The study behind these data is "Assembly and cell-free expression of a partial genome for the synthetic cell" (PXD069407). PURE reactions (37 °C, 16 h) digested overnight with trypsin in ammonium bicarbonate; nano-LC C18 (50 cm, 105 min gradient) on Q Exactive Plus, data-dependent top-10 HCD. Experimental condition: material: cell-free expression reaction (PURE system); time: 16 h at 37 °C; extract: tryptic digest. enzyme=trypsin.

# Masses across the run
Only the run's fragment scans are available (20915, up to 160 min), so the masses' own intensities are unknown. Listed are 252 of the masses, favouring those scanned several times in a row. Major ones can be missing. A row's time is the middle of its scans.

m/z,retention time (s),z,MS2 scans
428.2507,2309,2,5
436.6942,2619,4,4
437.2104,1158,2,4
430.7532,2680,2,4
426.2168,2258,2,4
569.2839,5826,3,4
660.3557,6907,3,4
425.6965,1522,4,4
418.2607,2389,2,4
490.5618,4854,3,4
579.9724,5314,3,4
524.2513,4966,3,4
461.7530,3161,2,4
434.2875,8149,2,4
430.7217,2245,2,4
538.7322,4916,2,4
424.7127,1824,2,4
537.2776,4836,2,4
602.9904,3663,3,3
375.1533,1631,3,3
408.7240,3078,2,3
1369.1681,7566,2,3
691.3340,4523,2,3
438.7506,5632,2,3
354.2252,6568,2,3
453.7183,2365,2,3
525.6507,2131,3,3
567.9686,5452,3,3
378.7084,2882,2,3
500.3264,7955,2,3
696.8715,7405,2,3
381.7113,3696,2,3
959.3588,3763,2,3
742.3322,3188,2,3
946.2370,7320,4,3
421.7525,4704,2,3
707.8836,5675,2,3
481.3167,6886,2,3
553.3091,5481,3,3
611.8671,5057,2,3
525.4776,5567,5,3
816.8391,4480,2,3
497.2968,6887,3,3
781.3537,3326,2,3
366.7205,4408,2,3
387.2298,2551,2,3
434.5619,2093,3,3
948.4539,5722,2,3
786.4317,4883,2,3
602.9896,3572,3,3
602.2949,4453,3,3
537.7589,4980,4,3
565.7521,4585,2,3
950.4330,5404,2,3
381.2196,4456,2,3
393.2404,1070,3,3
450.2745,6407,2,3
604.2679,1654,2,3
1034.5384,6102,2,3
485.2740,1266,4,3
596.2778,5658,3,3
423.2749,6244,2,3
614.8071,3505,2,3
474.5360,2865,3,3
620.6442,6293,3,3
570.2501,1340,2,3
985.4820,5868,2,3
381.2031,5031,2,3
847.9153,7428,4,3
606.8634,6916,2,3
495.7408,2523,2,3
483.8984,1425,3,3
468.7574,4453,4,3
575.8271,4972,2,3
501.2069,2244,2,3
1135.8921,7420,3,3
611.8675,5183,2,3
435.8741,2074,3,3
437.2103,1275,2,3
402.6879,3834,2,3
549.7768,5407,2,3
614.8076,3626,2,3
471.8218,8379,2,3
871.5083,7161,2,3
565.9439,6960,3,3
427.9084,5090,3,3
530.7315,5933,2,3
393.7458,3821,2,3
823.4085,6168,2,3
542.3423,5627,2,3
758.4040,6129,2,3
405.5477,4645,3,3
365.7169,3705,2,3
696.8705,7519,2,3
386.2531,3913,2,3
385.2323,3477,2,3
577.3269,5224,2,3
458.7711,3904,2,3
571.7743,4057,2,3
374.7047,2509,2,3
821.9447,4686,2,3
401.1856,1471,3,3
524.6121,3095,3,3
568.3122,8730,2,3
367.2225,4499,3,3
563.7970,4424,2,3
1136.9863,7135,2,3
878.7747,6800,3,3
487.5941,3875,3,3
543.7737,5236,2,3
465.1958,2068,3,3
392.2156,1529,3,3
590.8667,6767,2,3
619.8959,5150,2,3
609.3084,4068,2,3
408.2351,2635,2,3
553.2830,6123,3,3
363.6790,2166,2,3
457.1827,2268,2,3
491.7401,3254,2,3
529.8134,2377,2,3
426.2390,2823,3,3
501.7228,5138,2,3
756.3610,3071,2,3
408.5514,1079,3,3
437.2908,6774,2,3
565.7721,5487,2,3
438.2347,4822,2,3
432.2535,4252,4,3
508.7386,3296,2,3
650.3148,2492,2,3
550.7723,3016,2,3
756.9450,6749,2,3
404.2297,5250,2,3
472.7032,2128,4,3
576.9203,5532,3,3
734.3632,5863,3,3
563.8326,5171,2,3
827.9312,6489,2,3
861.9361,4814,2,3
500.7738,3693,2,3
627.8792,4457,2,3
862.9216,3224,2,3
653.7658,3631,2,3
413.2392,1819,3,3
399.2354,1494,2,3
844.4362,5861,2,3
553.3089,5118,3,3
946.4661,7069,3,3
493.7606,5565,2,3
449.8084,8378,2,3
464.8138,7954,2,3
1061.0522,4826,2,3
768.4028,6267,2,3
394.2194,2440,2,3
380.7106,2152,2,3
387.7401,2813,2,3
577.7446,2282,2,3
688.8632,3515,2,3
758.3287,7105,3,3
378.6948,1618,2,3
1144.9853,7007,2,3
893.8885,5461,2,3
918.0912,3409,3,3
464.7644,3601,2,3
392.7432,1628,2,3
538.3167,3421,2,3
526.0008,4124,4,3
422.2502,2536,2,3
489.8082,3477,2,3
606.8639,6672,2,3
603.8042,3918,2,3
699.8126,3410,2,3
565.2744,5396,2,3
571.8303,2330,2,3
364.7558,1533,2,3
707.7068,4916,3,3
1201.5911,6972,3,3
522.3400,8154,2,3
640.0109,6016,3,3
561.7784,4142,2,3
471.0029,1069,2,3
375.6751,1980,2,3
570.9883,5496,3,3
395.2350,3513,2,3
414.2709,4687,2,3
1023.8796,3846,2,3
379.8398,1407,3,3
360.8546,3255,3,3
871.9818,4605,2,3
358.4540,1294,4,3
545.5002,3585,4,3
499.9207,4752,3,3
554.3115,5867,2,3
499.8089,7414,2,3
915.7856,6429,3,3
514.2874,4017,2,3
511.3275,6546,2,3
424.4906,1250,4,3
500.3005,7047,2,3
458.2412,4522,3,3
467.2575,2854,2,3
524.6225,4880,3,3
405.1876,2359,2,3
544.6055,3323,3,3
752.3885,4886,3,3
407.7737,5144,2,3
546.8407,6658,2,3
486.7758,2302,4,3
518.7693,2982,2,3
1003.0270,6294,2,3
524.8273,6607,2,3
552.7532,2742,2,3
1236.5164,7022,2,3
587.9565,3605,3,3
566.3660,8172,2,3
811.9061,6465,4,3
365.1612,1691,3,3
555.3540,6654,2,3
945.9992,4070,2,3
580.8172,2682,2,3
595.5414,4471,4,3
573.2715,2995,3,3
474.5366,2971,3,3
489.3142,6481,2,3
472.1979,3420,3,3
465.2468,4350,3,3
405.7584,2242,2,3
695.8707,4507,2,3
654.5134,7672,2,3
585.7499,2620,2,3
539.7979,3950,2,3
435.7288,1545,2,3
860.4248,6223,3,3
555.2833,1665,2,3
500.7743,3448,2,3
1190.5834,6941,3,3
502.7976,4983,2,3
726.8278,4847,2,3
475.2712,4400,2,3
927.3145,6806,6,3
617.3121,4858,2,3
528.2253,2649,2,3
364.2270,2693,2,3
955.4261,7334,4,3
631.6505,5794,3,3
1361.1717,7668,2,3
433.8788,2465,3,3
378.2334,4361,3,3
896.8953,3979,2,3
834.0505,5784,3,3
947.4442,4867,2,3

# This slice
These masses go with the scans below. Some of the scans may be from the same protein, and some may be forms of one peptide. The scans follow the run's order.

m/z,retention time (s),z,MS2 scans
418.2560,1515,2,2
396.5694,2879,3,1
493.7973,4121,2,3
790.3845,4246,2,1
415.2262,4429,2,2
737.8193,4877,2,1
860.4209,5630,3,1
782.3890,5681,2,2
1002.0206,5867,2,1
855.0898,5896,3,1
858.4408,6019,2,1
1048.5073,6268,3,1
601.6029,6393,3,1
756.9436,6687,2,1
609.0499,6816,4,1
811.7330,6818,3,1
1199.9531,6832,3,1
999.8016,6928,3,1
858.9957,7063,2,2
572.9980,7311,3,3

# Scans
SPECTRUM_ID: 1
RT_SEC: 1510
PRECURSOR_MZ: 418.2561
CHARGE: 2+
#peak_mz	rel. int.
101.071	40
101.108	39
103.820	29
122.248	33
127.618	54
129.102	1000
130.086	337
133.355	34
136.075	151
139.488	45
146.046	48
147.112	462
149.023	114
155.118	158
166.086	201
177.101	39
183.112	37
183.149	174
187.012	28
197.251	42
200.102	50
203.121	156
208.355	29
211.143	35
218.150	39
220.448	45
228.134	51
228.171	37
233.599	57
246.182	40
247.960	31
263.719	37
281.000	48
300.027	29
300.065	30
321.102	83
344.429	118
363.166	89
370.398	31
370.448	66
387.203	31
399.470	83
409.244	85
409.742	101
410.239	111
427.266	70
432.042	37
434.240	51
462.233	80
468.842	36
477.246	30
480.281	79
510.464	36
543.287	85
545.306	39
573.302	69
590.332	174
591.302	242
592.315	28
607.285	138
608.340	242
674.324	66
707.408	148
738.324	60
Assignments: 147.112: y1 +K; 246.182: y2 +V; 409.244: y3 +Y; 480.281: y4 +A; 608.340: y5 +Q; 707.408: y6 +V; 228.171: b2 +KV; 427.266: b4 +QA; 590.332: b5 +Y; 129.102: y1-H2O; 130.086: y1-NH3; 211.143: b2-NH3; 410.239: b4-NH3; 573.302: b5-NH3; 101.108: a1; 409.742: parent-NH3^2+; 363.166: QAY internal; 462.233: VQAY internal; 101.071: immonium Q; 136.075: immonium Y
Putative peptide: KVQAYVK
Estimated probability: 99%
Runners-up: none
Source protein: Large ribosomal subunit protein uL11 (rplK, P0A7J9, Escherichia coli)

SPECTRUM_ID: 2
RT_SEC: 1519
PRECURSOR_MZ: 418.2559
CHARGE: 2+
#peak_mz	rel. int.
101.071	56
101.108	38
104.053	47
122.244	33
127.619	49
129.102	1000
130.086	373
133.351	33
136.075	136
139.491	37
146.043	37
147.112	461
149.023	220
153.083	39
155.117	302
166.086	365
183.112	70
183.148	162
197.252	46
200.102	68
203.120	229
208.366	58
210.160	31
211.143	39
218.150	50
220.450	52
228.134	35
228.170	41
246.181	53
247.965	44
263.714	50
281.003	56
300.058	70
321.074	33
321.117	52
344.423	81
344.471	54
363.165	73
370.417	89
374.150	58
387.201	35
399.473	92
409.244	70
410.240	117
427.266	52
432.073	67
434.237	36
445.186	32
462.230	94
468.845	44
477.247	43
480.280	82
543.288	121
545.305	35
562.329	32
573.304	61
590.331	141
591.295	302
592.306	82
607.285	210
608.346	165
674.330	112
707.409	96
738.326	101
The same precursor as scan 1 and at about the same time. Shared peaks include that scan's b4, b5, y1, y2, y3, y4, y5 and y6.
Assignments: 147.112: y1 +K; 246.181: y2 +V; 409.244: y3 +Y; 480.280: y4 +A; 608.346: y5 +Q; 707.409: y6 +V; 228.170: b2 +KV; 427.266: b4 +QA; 590.331: b5 +Y; 129.102: y1-H2O; 130.086: y1-NH3; 210.160: b2-H2O; 211.143: b2-NH3; 410.240: b4-NH3; 573.304: b5-NH3; 101.108: a1; 363.165: QAY internal; 101.071: immonium Q; 136.075: immonium Y
Putative peptide: KVQAYVK
Estimated probability: 99%
Runners-up: none
Source protein: Large ribosomal subunit protein uL11 (rplK, P0A7J9, Escherichia coli)

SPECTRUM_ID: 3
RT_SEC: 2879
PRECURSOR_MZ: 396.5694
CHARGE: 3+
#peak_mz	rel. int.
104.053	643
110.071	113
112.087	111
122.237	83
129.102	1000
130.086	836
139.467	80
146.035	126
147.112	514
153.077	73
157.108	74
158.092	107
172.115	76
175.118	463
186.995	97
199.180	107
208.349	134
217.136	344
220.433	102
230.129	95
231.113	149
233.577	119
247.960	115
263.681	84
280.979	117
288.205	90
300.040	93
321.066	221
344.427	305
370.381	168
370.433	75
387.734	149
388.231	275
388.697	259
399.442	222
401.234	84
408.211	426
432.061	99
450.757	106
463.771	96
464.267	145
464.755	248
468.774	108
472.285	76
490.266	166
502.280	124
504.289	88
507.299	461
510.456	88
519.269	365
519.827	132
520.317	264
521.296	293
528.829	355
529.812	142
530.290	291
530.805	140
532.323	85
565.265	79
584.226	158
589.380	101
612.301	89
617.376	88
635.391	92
Assignments: 147.112: y1 +K; 472.285: y7^2+; 528.829: y8^2+ +I; 401.234: b3 +MIR; 408.211: b6^2+ +EER; 464.755: b7^2+ +L; 521.296: b8^2+ +L; 129.102: y1-H2O; 130.086: y1-NH3; 463.771: y7-NH3^2+; 519.827: y8-H2O^2+; 520.317: y8-NH3^2+; 217.136: a2; 104.053: immonium M; 112.087: immonium R-NH3
Putative peptide: MIREERLLK
Estimated probability: 99%
Runners-up: none
Source protein: Large ribosomal subunit protein uL23 (rplW, P0ADZ2, Escherichia coli)

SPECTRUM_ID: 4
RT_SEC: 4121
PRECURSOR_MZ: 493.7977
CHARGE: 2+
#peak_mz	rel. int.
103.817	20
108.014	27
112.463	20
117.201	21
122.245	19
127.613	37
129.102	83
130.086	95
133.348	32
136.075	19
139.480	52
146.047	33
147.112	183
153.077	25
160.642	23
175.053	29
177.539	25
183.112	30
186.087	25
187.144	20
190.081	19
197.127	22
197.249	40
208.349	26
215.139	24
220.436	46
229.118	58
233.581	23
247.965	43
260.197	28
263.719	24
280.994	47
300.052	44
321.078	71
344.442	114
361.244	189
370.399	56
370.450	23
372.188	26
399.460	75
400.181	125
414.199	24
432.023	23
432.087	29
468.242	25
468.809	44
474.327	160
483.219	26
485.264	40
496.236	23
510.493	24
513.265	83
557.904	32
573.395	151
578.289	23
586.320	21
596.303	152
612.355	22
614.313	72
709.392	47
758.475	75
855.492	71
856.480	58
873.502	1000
Assignments: 147.112: y1 +K; 260.197: y2 +I; 474.327: y4 +TL; 400.181: b3 +[+42.0106]-TQQ; 513.265: b4 +I; 614.313: b5 +T; 129.102: y1-H2O; 130.086: y1-NH3; 496.236: b4-NH3; 596.303: b5-H2O; 709.392: b6-H2O; 372.188: a3; 586.320: a5
Putative peptide: [+42.0106]-TQQITLIK
Estimated probability: 75%
Runners-up: anything else, 25%
Source protein: GDP-mannose pyrophosphatase (nudK, Q8XBE7, Escherichia coli), if the peptide is right

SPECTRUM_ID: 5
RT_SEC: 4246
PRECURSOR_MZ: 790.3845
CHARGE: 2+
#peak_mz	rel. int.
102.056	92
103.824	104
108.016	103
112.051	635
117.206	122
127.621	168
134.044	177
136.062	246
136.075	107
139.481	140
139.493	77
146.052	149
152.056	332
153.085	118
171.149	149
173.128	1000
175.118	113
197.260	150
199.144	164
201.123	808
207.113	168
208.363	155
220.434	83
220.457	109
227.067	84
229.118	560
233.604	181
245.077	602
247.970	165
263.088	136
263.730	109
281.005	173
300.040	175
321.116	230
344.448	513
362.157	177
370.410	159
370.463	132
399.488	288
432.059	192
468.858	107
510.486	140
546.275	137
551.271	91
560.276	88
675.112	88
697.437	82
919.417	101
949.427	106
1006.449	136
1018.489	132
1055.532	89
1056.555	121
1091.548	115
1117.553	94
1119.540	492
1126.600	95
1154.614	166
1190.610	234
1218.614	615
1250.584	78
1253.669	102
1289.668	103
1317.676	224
Assignments: 134.044: y1 +D; 263.088: y2 +E; 362.157: y3 +V; 1250.584: y12; 201.123: b2 +SI; 949.427: b9; 1006.449: b10 +G; 1119.540: b11 +L; 560.276: b11^2+; 1218.614: b12 +V; 1317.676: b13 +V; 245.077: y2-H2O; 551.271: b11-H2O^2+; 1154.614: b12-CH4SO; 173.128: a2; 1091.548: a11; 1190.610: a12; 102.056: immonium E
Putative peptide: SIEGTARSM[+15.9949]GLVVED
Estimated probability: 99%
Runners-up: none
Source protein: Large ribosomal subunit protein uL11 (rplK, P0A7J9, Escherichia coli)

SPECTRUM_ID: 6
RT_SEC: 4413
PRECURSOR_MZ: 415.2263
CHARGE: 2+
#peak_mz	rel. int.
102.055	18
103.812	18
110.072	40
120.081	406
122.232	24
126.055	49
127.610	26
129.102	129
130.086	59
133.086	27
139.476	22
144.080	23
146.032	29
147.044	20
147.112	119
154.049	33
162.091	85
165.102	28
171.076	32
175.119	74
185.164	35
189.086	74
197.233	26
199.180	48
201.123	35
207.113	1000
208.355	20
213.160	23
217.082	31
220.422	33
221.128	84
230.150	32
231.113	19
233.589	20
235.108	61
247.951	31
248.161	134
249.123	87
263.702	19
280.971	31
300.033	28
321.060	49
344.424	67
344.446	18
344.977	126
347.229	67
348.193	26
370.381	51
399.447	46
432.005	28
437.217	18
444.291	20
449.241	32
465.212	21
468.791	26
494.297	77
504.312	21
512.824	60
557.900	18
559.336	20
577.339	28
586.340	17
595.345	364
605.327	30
Assignments: 147.112: y1 +K; 248.161: y2 +T; 347.229: y3 +V; 494.297: y4 +F; 595.345: y5 +T; 235.108: b2 +SF; 129.102: y1-H2O; 130.086: y1-NH3; 230.150: y2-H2O; 577.339: y5-H2O; 465.212: b4-H2O; 207.113: a2; 201.123: VT internal; 221.128: FT-CO internal; 231.113: FT-H2O internal; 249.123: FT internal; 348.193: TFV internal; 449.241: TFVT internal; 120.081: immonium F
Putative peptide: SFTFVTK
Estimated probability: 99%
Runners-up: none
Source protein: Large ribosomal subunit protein uL11 (rplK, P0A7J9, Escherichia coli)

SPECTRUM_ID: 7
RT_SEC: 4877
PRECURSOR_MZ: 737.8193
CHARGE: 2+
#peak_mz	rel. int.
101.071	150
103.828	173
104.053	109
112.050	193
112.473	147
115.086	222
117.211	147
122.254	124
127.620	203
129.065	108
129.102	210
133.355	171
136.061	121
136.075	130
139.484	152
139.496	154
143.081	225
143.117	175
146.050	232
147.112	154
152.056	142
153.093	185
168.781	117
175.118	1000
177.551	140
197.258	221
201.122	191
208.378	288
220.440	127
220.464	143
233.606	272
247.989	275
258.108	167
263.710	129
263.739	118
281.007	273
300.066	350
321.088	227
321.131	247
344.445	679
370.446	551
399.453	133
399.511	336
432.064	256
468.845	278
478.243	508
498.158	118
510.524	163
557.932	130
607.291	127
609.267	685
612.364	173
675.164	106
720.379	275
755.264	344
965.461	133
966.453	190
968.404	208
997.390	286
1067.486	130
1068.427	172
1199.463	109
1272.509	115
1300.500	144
Assignments: 175.118: y1 +R; 478.243: y4 +AMT; 607.291: y5 +E; 720.379: y6 +I; 609.267: y11^2+; 143.081: b2 +AA; 258.108: b3 +D; 755.264: b8; 997.390: b10 +IE; 1068.427: b11 +A; 1199.463: b12 +M; 1300.500: b13 +T; 968.404: y9-NH3; 115.086: a2; 104.053: immonium M
Putative peptide: AADMTGADIEAMTR with a sodium ion in place of a proton (+21.982 Da) (unlocalised)
Estimated probability: 90%
Runners-up: none
Source protein: Large ribosomal subunit protein uL11 (rplK, P0A7J9, Escherichia coli)

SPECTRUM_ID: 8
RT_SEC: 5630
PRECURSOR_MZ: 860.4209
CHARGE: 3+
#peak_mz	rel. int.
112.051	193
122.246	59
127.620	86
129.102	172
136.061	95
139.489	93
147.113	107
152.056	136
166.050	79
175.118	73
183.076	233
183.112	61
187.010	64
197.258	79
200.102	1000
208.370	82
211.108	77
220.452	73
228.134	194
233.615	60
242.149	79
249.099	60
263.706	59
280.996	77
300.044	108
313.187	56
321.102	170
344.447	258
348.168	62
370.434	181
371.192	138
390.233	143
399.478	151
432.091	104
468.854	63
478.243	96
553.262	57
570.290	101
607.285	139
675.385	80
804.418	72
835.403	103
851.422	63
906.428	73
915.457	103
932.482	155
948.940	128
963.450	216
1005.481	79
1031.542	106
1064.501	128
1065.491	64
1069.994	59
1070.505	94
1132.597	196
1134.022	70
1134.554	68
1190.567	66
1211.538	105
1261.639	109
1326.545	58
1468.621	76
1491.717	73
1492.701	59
Compared with scan 7, the neutral mass is about 1104.62 Da heavier. Shared peaks include scan 7's y1, y4 and y5.
Assignments: 175.118: y1 +R; 478.243: y4 +AMT; 607.285: y5 +E; 835.403: y7 +DI; 906.428: y8 +A; 963.450: y9 +G; 1064.501: y10 +T; 1211.538: y11 +M[+15.9949]; 1326.545: y12 +D; 1468.621: y14 +AA; 948.940: y18^2+; 1005.481: y19^2+ +I; 1069.994: y20^2+ +E; 1134.022: y21^2+ +Q; 1190.567: y22^2+ +L; 200.102: b2 +AQ; 313.187: b3 +L; 570.290: b5 +QE; 183.076: b2-NH3; 553.262: b5-NH3; 371.192: LQE internal; 1070.505: y20^2+ M+1
Putative peptide: AQLQEIAQTKAADM[+15.9949]TGADIEAMTR
Estimated probability: 99%
Runners-up: none
Source protein: Large ribosomal subunit protein uL11 (rplK, P0A7J9, Escherichia coli)

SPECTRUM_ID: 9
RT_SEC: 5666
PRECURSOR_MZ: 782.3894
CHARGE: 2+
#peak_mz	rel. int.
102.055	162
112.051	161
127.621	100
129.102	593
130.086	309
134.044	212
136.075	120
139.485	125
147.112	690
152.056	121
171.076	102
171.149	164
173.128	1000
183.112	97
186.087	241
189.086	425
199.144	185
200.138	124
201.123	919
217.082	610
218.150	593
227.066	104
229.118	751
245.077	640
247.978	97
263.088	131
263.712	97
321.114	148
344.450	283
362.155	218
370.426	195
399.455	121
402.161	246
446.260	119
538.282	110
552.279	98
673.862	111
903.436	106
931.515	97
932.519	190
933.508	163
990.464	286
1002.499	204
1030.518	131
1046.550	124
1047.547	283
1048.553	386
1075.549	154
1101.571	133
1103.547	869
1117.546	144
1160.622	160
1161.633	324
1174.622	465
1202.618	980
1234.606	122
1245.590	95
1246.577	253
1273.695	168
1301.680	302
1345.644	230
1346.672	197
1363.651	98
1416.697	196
Against scan 5, the neutral mass is about 15.99 Da lighter. Recurring here: that scan's b2, y1, y2 and y3. Shifted by that mass, divided by the ion's charge: scan 5's b10 to 990.464, b11 to 1103.547, b11^2+ to 552.279, b12 to 1202.618, b13 to 1301.680.
Assignments: 134.044: y1 +D; 263.088: y2 +E; 362.155: y3 +V; 1234.606: y12; 1363.651: y13 +E; 201.123: b2 +SI; 990.464: b10; 1103.547: b11 +L; 552.279: b11^2+; 1202.618: b12 +V; 1301.680: b13 +V; 245.077: y2-H2O; 1345.644: y13-H2O; 183.112: b2-H2O; 173.128: a2; 1075.549: a11; 1174.622: a12; 1273.695: a13; 102.055: immonium E
Putative peptide: SIEGTARSMGLVVED
Estimated probability: 99%
Runners-up: none
Source protein: Large ribosomal subunit protein uL11 (rplK, P0A7J9, Escherichia coli)

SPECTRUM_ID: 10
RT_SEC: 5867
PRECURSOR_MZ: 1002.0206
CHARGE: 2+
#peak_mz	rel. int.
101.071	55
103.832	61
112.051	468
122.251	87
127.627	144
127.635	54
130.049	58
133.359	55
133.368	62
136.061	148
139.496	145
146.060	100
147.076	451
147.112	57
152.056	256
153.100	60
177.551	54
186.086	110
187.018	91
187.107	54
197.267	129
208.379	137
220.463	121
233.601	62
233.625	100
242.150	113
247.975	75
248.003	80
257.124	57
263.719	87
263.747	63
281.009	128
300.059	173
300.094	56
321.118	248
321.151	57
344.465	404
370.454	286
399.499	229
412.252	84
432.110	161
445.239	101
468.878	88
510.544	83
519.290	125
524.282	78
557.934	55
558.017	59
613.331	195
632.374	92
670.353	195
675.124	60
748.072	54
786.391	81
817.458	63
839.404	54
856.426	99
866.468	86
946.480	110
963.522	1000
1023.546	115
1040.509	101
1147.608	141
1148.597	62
Assignments: 147.076: y1 +Q; 445.239: y4 +LGQ; 613.331: y6 +PA; 670.353: y7 +G; 866.468: y9 +PV; 963.522: y10 +P; 1147.608: y12 +PS; 242.150: b2 +LQ; 412.252: b4 +VA; 856.426: b9; 1040.509: b11 +PS; 130.049: y1-NH3; 257.124: y2-H2O; 839.404: b9-NH3; 519.290: PPVGPA internal; 101.071: immonium Q
Putative peptide: LQVAAGMANPSPPVGPALGQQ
Estimated probability: 90%
Runners-up: none
Source protein: Large ribosomal subunit protein uL11 (rplK, P0A7J9, Escherichia coli)

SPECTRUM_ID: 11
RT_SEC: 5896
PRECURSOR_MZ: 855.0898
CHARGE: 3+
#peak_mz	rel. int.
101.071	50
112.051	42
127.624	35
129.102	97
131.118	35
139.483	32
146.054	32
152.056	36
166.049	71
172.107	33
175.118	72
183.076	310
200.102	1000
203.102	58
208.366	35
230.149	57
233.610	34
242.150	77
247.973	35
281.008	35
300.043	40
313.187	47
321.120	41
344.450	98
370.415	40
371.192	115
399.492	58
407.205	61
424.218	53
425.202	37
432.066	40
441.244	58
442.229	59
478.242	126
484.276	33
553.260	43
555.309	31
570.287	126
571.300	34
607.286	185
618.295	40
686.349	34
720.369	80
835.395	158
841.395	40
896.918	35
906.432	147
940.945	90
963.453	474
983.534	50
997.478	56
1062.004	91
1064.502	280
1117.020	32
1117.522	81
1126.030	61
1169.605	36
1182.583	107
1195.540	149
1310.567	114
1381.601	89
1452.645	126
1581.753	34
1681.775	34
Against scan 8, this peptide measures about 15.99 Da lighter. The peaks in common include scan 8's b5, y1, y4, y5, y7, y8, y9 and y10. Moved by the same mass, divided by the ion's charge: that scan's y11 to 1195.540, y12 to 1310.567, y14 to 1452.645, y18^2+ to 940.945, y19^2+ to 997.478.
Assignments: 175.118: y1 +R; 407.205: y3 +MT; 478.242: y4 +A; 607.286: y5 +E; 720.369: y6 +I; 835.395: y7 +D; 906.432: y8 +A; 963.453: y9 +G; 1064.502: y10 +T; 1195.540: y11 +M; 1310.567: y12 +D; 1381.601: y13 +A; 1452.645: y14 +A; 1681.775: y16 +TK; 841.395: y16^2+; 940.945: y18^2+ +AQ; 997.478: y19^2+ +I; 1062.004: y20^2+ +E; 1126.030: y21^2+ +Q; 1182.583: y22^2+ +L; 200.102: b2 +AQ; 313.187: b3 +L; 441.244: b4 +Q; 570.287: b5 +E; 896.918: y17-NH3^2+; 1117.020: y21-H2O^2+; 1117.522: y21-NH3^2+; 183.076: b2-NH3; 424.218: b4-NH3; 553.260: b5-NH3; 172.107: a2; 230.149: TK internal; 242.150: QL internal; 371.192: LQE internal; 442.229: QEIA internal; 484.276: LQEI internal; 101.071: immonium Q
Putative peptide: AQLQEIAQTKAADMTGADIEAMTR
Estimated probability: 99%
Runners-up: none
Source protein: Large ribosomal subunit protein uL11 (rplK, P0A7J9, Escherichia coli)

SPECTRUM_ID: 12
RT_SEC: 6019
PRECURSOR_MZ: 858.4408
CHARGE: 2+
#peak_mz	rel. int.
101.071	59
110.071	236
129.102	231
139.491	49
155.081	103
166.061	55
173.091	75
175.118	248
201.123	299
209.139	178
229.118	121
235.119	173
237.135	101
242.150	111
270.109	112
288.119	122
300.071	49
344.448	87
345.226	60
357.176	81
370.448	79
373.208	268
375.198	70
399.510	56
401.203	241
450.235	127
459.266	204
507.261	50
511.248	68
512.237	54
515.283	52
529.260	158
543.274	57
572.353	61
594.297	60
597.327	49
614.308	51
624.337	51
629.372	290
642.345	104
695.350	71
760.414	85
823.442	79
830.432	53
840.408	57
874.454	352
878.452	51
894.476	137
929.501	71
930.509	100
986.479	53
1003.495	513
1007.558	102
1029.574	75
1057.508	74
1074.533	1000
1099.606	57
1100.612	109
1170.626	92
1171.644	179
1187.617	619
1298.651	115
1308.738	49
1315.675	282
Assignments: 175.118: y1 +R; 345.226: y3 +GL; 459.266: y4 +N; 572.353: y5 +I; 629.372: y6 +G; 760.414: y7 +M; 874.454: y8 +N; 1003.495: y9 +E; 1074.533: y10 +A; 1187.617: y11 +L; 1315.675: y12 +Q; 173.091: b2 +AT; 288.119: b3 +D; 401.203: b4 +I; 529.260: b5 +Q; 642.345: b6 +L; 986.479: y9-NH3; 1057.508: y10-NH3; 1298.651: y12-NH3; 155.081: b2-H2O; 270.109: b3-H2O; 511.248: b5-H2O; 512.237: b5-NH3; 624.337: b6-H2O; 373.208: a4; 201.123: DI-CO internal; 229.118: DI internal; 242.150: IQ internal; 357.176: DIQ internal; 101.071: immonium Q
Putative peptide: ATDIQLAENMGINGLR
Estimated probability: 99%
Runners-up: none
Source protein: Histidine biosynthesis bifunctional protein HisB (hisB, Q9S5G5, Escherichia coli)
Likely co-fragmented peptide: KGDEIAAVVLQVDAER, 2+, precursor 856.96. Ions: 375.198: y3; 543.274: b5; 830.432: y7; 929.501: y8; 1099.606: y10

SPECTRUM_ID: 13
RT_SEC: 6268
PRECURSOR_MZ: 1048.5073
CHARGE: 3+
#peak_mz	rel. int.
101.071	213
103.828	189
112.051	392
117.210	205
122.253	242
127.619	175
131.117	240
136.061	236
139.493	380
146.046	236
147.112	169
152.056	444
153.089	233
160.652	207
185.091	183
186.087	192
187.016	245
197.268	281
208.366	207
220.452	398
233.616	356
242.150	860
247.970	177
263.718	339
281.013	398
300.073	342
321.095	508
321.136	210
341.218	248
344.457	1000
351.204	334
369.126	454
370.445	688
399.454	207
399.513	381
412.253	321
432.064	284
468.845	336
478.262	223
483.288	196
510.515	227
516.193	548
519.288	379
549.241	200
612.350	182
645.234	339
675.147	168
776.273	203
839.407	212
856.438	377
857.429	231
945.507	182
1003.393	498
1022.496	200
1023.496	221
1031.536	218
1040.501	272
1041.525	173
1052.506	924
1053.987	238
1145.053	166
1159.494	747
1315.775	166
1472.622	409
Assignments: 147.112: y1 +K; 369.126: y2 +C[+119.0041]; 516.193: y3 +F; 645.234: y4 +E; 776.273: y5 +M; 1003.393: y7 +NI; 1159.494: y9 +GV; 1472.622: y12 +GQQ; 1052.506: y19^2+; 242.150: b2 +LQ; 341.218: b3 +V; 412.253: b4 +A; 483.288: b5 +A; 856.438: b9; 1040.501: b11 +PS; 839.407: b9-NH3; 1022.496: b11-H2O; 1023.496: b11-NH3; 351.204: PPVG internal; 478.262: PSPPV internal; 519.288: PPVGPA internal; 101.071: immonium Q
Putative peptide: LQVAAGMANPSPPVGPALGQQGVNIMEFC[+119.0041]K
Estimated probability: 40%
Runners-up: anything else, 60%
Source protein: Large ribosomal subunit protein uL11 (rplK, P0A7J9, Escherichia coli), if the peptide is right

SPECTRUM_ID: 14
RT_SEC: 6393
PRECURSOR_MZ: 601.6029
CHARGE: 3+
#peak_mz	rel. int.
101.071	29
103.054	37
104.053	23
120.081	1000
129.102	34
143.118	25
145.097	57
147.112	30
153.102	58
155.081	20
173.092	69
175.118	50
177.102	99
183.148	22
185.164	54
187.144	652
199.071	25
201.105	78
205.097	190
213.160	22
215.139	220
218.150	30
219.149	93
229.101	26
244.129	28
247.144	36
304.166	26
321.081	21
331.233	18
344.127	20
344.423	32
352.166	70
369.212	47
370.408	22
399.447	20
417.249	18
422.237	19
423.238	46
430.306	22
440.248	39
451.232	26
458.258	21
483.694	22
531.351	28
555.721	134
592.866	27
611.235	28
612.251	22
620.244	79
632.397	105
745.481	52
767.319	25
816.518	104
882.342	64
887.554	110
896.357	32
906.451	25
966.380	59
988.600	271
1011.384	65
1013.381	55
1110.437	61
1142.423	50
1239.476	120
Assignments: 175.118: y1 +R; 767.319: y4 +C[+305.0682]LA; 896.357: y5 +E; 1011.384: y6 +D; 1142.423: y7 +M; 1239.476: y8 +P; 620.244: y8^2+; 205.097: b2 +FG; 352.166: b3 +F; 451.232: b4 +V; 611.235: y8-H2O^2+; 177.102: a2; 423.238: a4; 304.166: GFV internal; 344.127: PMD internal; 417.249: GFVL internal; 104.053: immonium M; 120.081: immonium F
Putative peptide: FGFVLPMDEC[+305.0682]LAR
Estimated probability: 85%
Runners-up: anything else, 15%
Source protein: Histidine biosynthesis bifunctional protein HisB (hisB, Q9S5G5, Escherichia coli)

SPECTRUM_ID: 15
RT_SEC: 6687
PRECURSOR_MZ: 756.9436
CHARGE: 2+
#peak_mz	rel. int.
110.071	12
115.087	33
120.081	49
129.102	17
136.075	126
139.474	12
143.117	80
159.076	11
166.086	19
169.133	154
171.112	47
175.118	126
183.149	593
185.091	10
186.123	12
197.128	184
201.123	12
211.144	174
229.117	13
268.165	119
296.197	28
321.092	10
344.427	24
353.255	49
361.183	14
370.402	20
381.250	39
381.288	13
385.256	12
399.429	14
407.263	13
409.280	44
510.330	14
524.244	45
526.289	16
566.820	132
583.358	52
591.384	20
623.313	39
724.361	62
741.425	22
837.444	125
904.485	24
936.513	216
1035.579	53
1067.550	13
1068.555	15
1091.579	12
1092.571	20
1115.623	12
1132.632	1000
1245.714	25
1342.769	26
Assignments: 175.118: y1 +R; 361.183: y3 +AD; 524.244: y4 +Y; 623.313: y5 +V; 724.361: y6 +T; 837.444: y7 +I; 936.513: y8 +V; 1035.579: y9 +V; 1132.632: y10 +P; 566.820: y10^2+; 1245.714: y11 +I; 1342.769: y12 +P; 171.112: b2 +GL; 268.165: b3 +P; 381.250: b4 +I; 143.117: a2; 353.255: a4; 169.133: PV-CO internal; 183.149: LP-CO internal; 197.128: PV internal; 201.123: TV internal; 211.144: LP internal; 296.197: PVV internal; 407.263: PIPV internal; 409.280: IPVV internal; 510.330: PVVIT internal; 136.075: immonium Y
Putative peptide: GLPIPVVITVYADR
Estimated probability: 99%
Runners-up: none
Source protein: Large ribosomal subunit protein uL11 (rplK, P0A7J9, Escherichia coli)

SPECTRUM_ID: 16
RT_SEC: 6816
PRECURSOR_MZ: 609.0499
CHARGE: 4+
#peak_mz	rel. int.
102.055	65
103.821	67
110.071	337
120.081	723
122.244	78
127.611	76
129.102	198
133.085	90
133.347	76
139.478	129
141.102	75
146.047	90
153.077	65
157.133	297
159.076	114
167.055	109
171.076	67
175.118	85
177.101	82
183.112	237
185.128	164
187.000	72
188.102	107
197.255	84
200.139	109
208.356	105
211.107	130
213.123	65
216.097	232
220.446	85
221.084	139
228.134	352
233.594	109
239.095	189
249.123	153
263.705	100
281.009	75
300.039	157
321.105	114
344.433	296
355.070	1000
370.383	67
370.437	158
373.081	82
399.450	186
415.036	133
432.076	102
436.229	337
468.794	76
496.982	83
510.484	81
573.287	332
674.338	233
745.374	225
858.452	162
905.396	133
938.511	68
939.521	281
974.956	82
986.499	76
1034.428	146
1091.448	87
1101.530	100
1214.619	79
Assignments: 175.118: y1 +R; 436.229: y4 +GGF; 573.287: y5 +H; 674.338: y6 +T; 745.374: y7 +A; 858.452: y8 +I; 986.499: y9 +Q; 1101.530: y10 +D; 1214.619: y11 +L; 974.956: y17^2+; 228.134: b2 +IN; 211.107: b2-NH3; 200.139: a2; 110.071: immonium H; 120.081: immonium F
Putative peptide: INTGVGFFDHMLDQIATHGGFR
Estimated probability: 99%
Runners-up: none
Source protein: Histidine biosynthesis bifunctional protein HisB (hisB, Q9S5G5, Escherichia coli)

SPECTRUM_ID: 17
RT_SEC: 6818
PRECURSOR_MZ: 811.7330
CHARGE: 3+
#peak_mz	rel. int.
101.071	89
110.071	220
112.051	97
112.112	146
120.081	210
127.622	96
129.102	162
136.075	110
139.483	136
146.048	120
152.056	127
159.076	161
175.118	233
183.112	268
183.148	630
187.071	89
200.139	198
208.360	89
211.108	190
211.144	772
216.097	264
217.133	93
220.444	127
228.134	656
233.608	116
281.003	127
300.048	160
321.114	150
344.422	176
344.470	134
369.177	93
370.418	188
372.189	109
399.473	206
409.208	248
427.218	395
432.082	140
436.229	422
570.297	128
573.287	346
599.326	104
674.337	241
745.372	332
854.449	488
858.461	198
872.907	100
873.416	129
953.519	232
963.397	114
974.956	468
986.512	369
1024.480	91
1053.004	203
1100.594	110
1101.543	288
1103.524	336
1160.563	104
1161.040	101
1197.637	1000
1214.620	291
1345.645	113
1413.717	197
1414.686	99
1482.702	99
The same neutral mass as scan 16, at another charge and at about the same time. The peaks in common include that scan's y5, y6, y7, y8, y9, y10, y11 and y17^2+.
Assignments: 175.118: y1 +R; 436.229: y4 +GGF; 573.287: y5 +H; 674.337: y6 +T; 745.372: y7 +A; 858.461: y8 +I; 986.512: y9 +Q; 1101.543: y10 +D; 1214.620: y11 +L; 1345.645: y12 +M; 1482.702: y13 +H; 872.907: y15^2+ +FD; 974.956: y17^2+ +GF; 1024.480: y18^2+ +V; 1053.004: y19^2+ +G; 1103.524: y20^2+ +T; 1160.563: y21^2+ +N; 228.134: b2 +IN; 211.108: b2-NH3; 369.177: b4-NH3; 200.139: a2; 159.076: TG internal; 216.097: NT internal; 372.189: NTGV internal; 101.071: immonium Q; 110.071: immonium H; 120.081: immonium F; 873.416: y15^2+ M+1
Putative peptide: INTGVGFFDHMLDQIATHGGFR
Estimated probability: 99%
Runners-up: none
Source protein: Histidine biosynthesis bifunctional protein HisB (hisB, Q9S5G5, Escherichia coli)

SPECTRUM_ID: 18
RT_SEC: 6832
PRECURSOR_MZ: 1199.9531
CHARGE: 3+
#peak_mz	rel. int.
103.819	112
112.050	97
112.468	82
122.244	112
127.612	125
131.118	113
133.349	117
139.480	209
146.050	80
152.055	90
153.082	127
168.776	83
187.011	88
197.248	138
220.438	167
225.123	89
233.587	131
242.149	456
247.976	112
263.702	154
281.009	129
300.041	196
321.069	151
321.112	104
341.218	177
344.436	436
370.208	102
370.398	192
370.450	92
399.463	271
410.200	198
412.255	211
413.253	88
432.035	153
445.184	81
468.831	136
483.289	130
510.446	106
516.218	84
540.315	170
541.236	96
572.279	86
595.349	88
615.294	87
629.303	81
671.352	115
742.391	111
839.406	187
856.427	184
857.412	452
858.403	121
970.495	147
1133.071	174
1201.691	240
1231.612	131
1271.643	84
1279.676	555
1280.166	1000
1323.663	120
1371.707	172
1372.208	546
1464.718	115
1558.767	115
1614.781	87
Assignments: 1133.071: y21^2+; 1279.676: y24^2+ +PPV; 1371.707: y26^2+ +PS; 242.149: b2 +LQ; 341.218: b3 +V; 412.255: b4 +A; 483.289: b5 +A; 540.315: b6 +G; 671.352: b7 +M; 742.391: b8 +A; 856.427: b9 +N; 225.123: b2-NH3; 839.406: b9-NH3; 370.208: QVAA internal; 1372.208: y26^2+ M+1
Putative peptide: LQVAAGMANPSPPVGPALGQQGVNIMEFCK[+42.0470]AFNAK
Estimated probability: 25%
Runners-up: anything else, 75%
Source protein: Large ribosomal subunit protein uL11 (rplK, P0A7J9, Escherichia coli), if the peptide is right

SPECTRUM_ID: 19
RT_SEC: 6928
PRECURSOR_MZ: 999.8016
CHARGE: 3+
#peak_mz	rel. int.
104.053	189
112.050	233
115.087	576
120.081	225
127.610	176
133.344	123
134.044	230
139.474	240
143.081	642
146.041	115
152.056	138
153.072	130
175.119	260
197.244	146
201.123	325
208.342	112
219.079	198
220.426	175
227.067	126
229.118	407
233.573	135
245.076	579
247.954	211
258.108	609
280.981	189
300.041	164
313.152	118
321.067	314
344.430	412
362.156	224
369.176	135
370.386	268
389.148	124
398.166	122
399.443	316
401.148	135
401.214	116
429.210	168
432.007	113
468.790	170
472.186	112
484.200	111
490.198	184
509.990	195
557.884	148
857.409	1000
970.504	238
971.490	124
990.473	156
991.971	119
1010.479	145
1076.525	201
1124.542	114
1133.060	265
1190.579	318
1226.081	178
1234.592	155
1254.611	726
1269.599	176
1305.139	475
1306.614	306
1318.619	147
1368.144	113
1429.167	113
Relative to scan 9, the neutral mass is about 1433.62 Da heavier. Shared peaks include that scan's y1, y3 and y12.
Assignments: 134.044: y1 +D; 362.156: y3 +VE; 1076.525: y10; 1234.592: y12 +GT; 1133.060: y21^2+; 1190.579: y22^2+ +D; 1226.081: y23^2+ +A; 1254.611: y24^2+ +G; 1305.139: y25^2+ +T; 143.081: b2 +AA; 258.108: b3 +D; 389.148: b4 +M; 490.198: b5 +T; 1318.619: b26^2+; 1368.144: b27^2+ +V; 245.076: y2-H2O; 1124.542: y21-NH3^2+; 472.186: b5-H2O; 115.087: a2; 201.123: SI internal; 219.079: SM internal; 229.118: DI internal; 104.053: immonium M
Putative peptide: AADMTGADIEAMTRSIEGTARSMGLVVED
Estimated probability: 90%
Runners-up: none
Source protein: Large ribosomal subunit protein uL11 (rplK, P0A7J9, Escherichia coli)

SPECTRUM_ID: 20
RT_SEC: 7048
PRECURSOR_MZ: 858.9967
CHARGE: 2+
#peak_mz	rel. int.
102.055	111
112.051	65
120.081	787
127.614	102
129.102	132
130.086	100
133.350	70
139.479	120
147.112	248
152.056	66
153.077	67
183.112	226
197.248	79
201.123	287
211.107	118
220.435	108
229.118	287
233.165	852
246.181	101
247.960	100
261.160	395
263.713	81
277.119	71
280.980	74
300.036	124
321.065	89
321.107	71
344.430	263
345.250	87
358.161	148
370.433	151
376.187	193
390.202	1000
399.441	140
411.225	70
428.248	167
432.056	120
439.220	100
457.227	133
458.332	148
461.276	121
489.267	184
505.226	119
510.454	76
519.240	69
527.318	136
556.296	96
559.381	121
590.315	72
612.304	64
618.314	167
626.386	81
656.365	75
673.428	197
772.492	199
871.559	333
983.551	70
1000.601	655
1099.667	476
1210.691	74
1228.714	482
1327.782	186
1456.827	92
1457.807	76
Assignments: 147.112: y1 +K; 246.181: y2 +V; 345.250: y3 +V; 458.332: y4 +L; 559.381: y5 +T; 673.428: y6 +N; 772.492: y7 +V; 871.559: y8 +V; 1000.601: y9 +E; 1099.667: y10 +V; 1228.714: y11 +E; 1327.782: y12 +V; 1456.827: y13 +E; 261.160: b2 +LF; 390.202: b3 +E; 489.267: b4 +V; 618.314: b5 +E; 129.102: y1-H2O; 130.086: y1-NH3; 1210.691: y11-H2O; 233.165: a2; 461.276: a4; 590.315: a5; 201.123: EV-CO internal; 211.107: EV-H2O internal; 229.118: EV internal; 277.119: FE internal; 358.161: EVE internal; 376.187: FEV internal; 428.248: VNTL internal; 457.227: EVEV internal; 505.226: FEVE internal; 102.055: immonium E; 120.081: immonium F
Putative peptide: LFEVEVEVVNTLVVK
Estimated probability: 99%
Runners-up: none
Source protein: Large ribosomal subunit protein uL23 (rplW, P0ADZ2, Escherichia coli)

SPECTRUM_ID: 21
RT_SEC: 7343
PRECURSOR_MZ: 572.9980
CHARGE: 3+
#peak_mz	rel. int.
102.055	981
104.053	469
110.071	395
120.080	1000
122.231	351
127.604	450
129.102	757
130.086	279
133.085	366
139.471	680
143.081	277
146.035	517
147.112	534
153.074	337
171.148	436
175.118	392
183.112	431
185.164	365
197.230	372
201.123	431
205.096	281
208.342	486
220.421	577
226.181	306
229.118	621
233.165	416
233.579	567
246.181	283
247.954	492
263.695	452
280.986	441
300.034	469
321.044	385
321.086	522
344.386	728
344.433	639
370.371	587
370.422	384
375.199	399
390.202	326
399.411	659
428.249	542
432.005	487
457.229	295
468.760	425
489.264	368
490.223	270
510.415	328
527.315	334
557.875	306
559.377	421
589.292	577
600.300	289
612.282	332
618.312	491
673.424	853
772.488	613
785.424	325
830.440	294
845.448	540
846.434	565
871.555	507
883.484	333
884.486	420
The same neutral mass as scan 20, at another charge, but 5 min later. The peaks in common include scan 20's b4, b5, y1, y2, y5, y6, y7 and y8.
Assignments: 147.112: y1 +K; 246.181: y2 +V; 559.377: y5 +TLV; 673.424: y6 +N; 772.488: y7 +V; 871.555: y8 +V; 390.202: b3 +LFE; 489.264: b4 +V; 618.312: b5 +E; 846.434: b7 +VE; 129.102: y1-H2O; 130.086: y1-NH3; 600.300: b5-H2O; 233.165: a2; 428.249: VNTL internal; 457.229: EVEV internal; 102.055: immonium E; 120.080: immonium F
Putative peptide: LFEVEVEVVNTLVVK
Estimated probability: 99%
Runners-up: none
Source protein: Large ribosomal subunit protein uL23 (rplW, P0ADZ2, Escherichia coli)
Likely co-fragmented peptide: KGDEIAAVVLQVDAER, 3+, precursor 571.64. Ions: 175.118: y1; 375.199: y3; 490.223: y4; 589.292: y5; 883.484: b9

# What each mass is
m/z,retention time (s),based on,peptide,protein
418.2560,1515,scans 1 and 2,KVQAYVK,rplK
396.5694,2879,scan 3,MIREERLLK,rplW
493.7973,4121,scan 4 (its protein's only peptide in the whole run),[+42.0106]-TQQITLIK (uncertain),"nudK, if the peptide is right (rests on one peptide)"
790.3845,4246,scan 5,SIEGTARSM[+15.9949]GLVVED,rplK
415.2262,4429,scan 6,SFTFVTK,rplK
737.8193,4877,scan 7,"AADMTGADIEAMTR plus a sodium ion in place of a proton (+21.982 Da), site not determined",rplK
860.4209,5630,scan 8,AQLQEIAQTKAADM[+15.9949]TGADIEAMTR,rplK
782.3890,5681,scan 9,SIEGTARSMGLVVED,rplK
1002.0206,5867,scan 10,LQVAAGMANPSPPVGPALGQQ,rplK
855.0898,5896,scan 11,AQLQEIAQTKAADMTGADIEAMTR,rplK
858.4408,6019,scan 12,ATDIQLAENMGINGLR,hisB
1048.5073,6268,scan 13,LQVAAGMANPSPPVGPALGQQGVNIMEFC[+119.0041]K (only a guess),"rplK, if the peptide is right"
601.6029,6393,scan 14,FGFVLPMDEC[+305.0682]LAR,hisB
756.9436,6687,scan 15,GLPIPVVITVYADR,rplK
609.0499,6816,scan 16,INTGVGFFDHMLDQIATHGGFR,hisB
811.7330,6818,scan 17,INTGVGFFDHMLDQIATHGGFR,hisB
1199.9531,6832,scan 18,LQVAAGMANPSPPVGPALGQQGVNIMEFCK[+42.0470]AFNAK (only a guess),"rplK, if the peptide is right"
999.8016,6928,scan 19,AADMTGADIEAMTRSIEGTARSMGLVVED,rplK
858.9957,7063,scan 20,LFEVEVEVVNTLVVK,rplW
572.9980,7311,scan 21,LFEVEVEVVNTLVVK,rplW

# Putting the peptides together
- Scans 1, 2, 5, 6, 7, 8, 9, 10, 11, 15 and 19: 8 peptides of Large ribosomal subunit protein uL11 (rplK, P0A7J9, Escherichia coli). These scans cover residues 4-31, 52-72 and 104-142 of its 142 residues. Scans 13 and 18 may belong here too.
- Scans 3, 20 and 21: 2 peptides of Large ribosomal subunit protein uL23 (rplW, P0ADZ2, Escherichia coli). These scans cover residues 1-9 and 50-64 of its 100 residues.
- Scans 12, 14, 16 and 17: 3 peptides of Histidine biosynthesis bifunctional protein HisB (hisB, Q9S5G5, Escherichia coli). These scans cover residues 132-147, 194-215 and 256-268 of its 355 residues.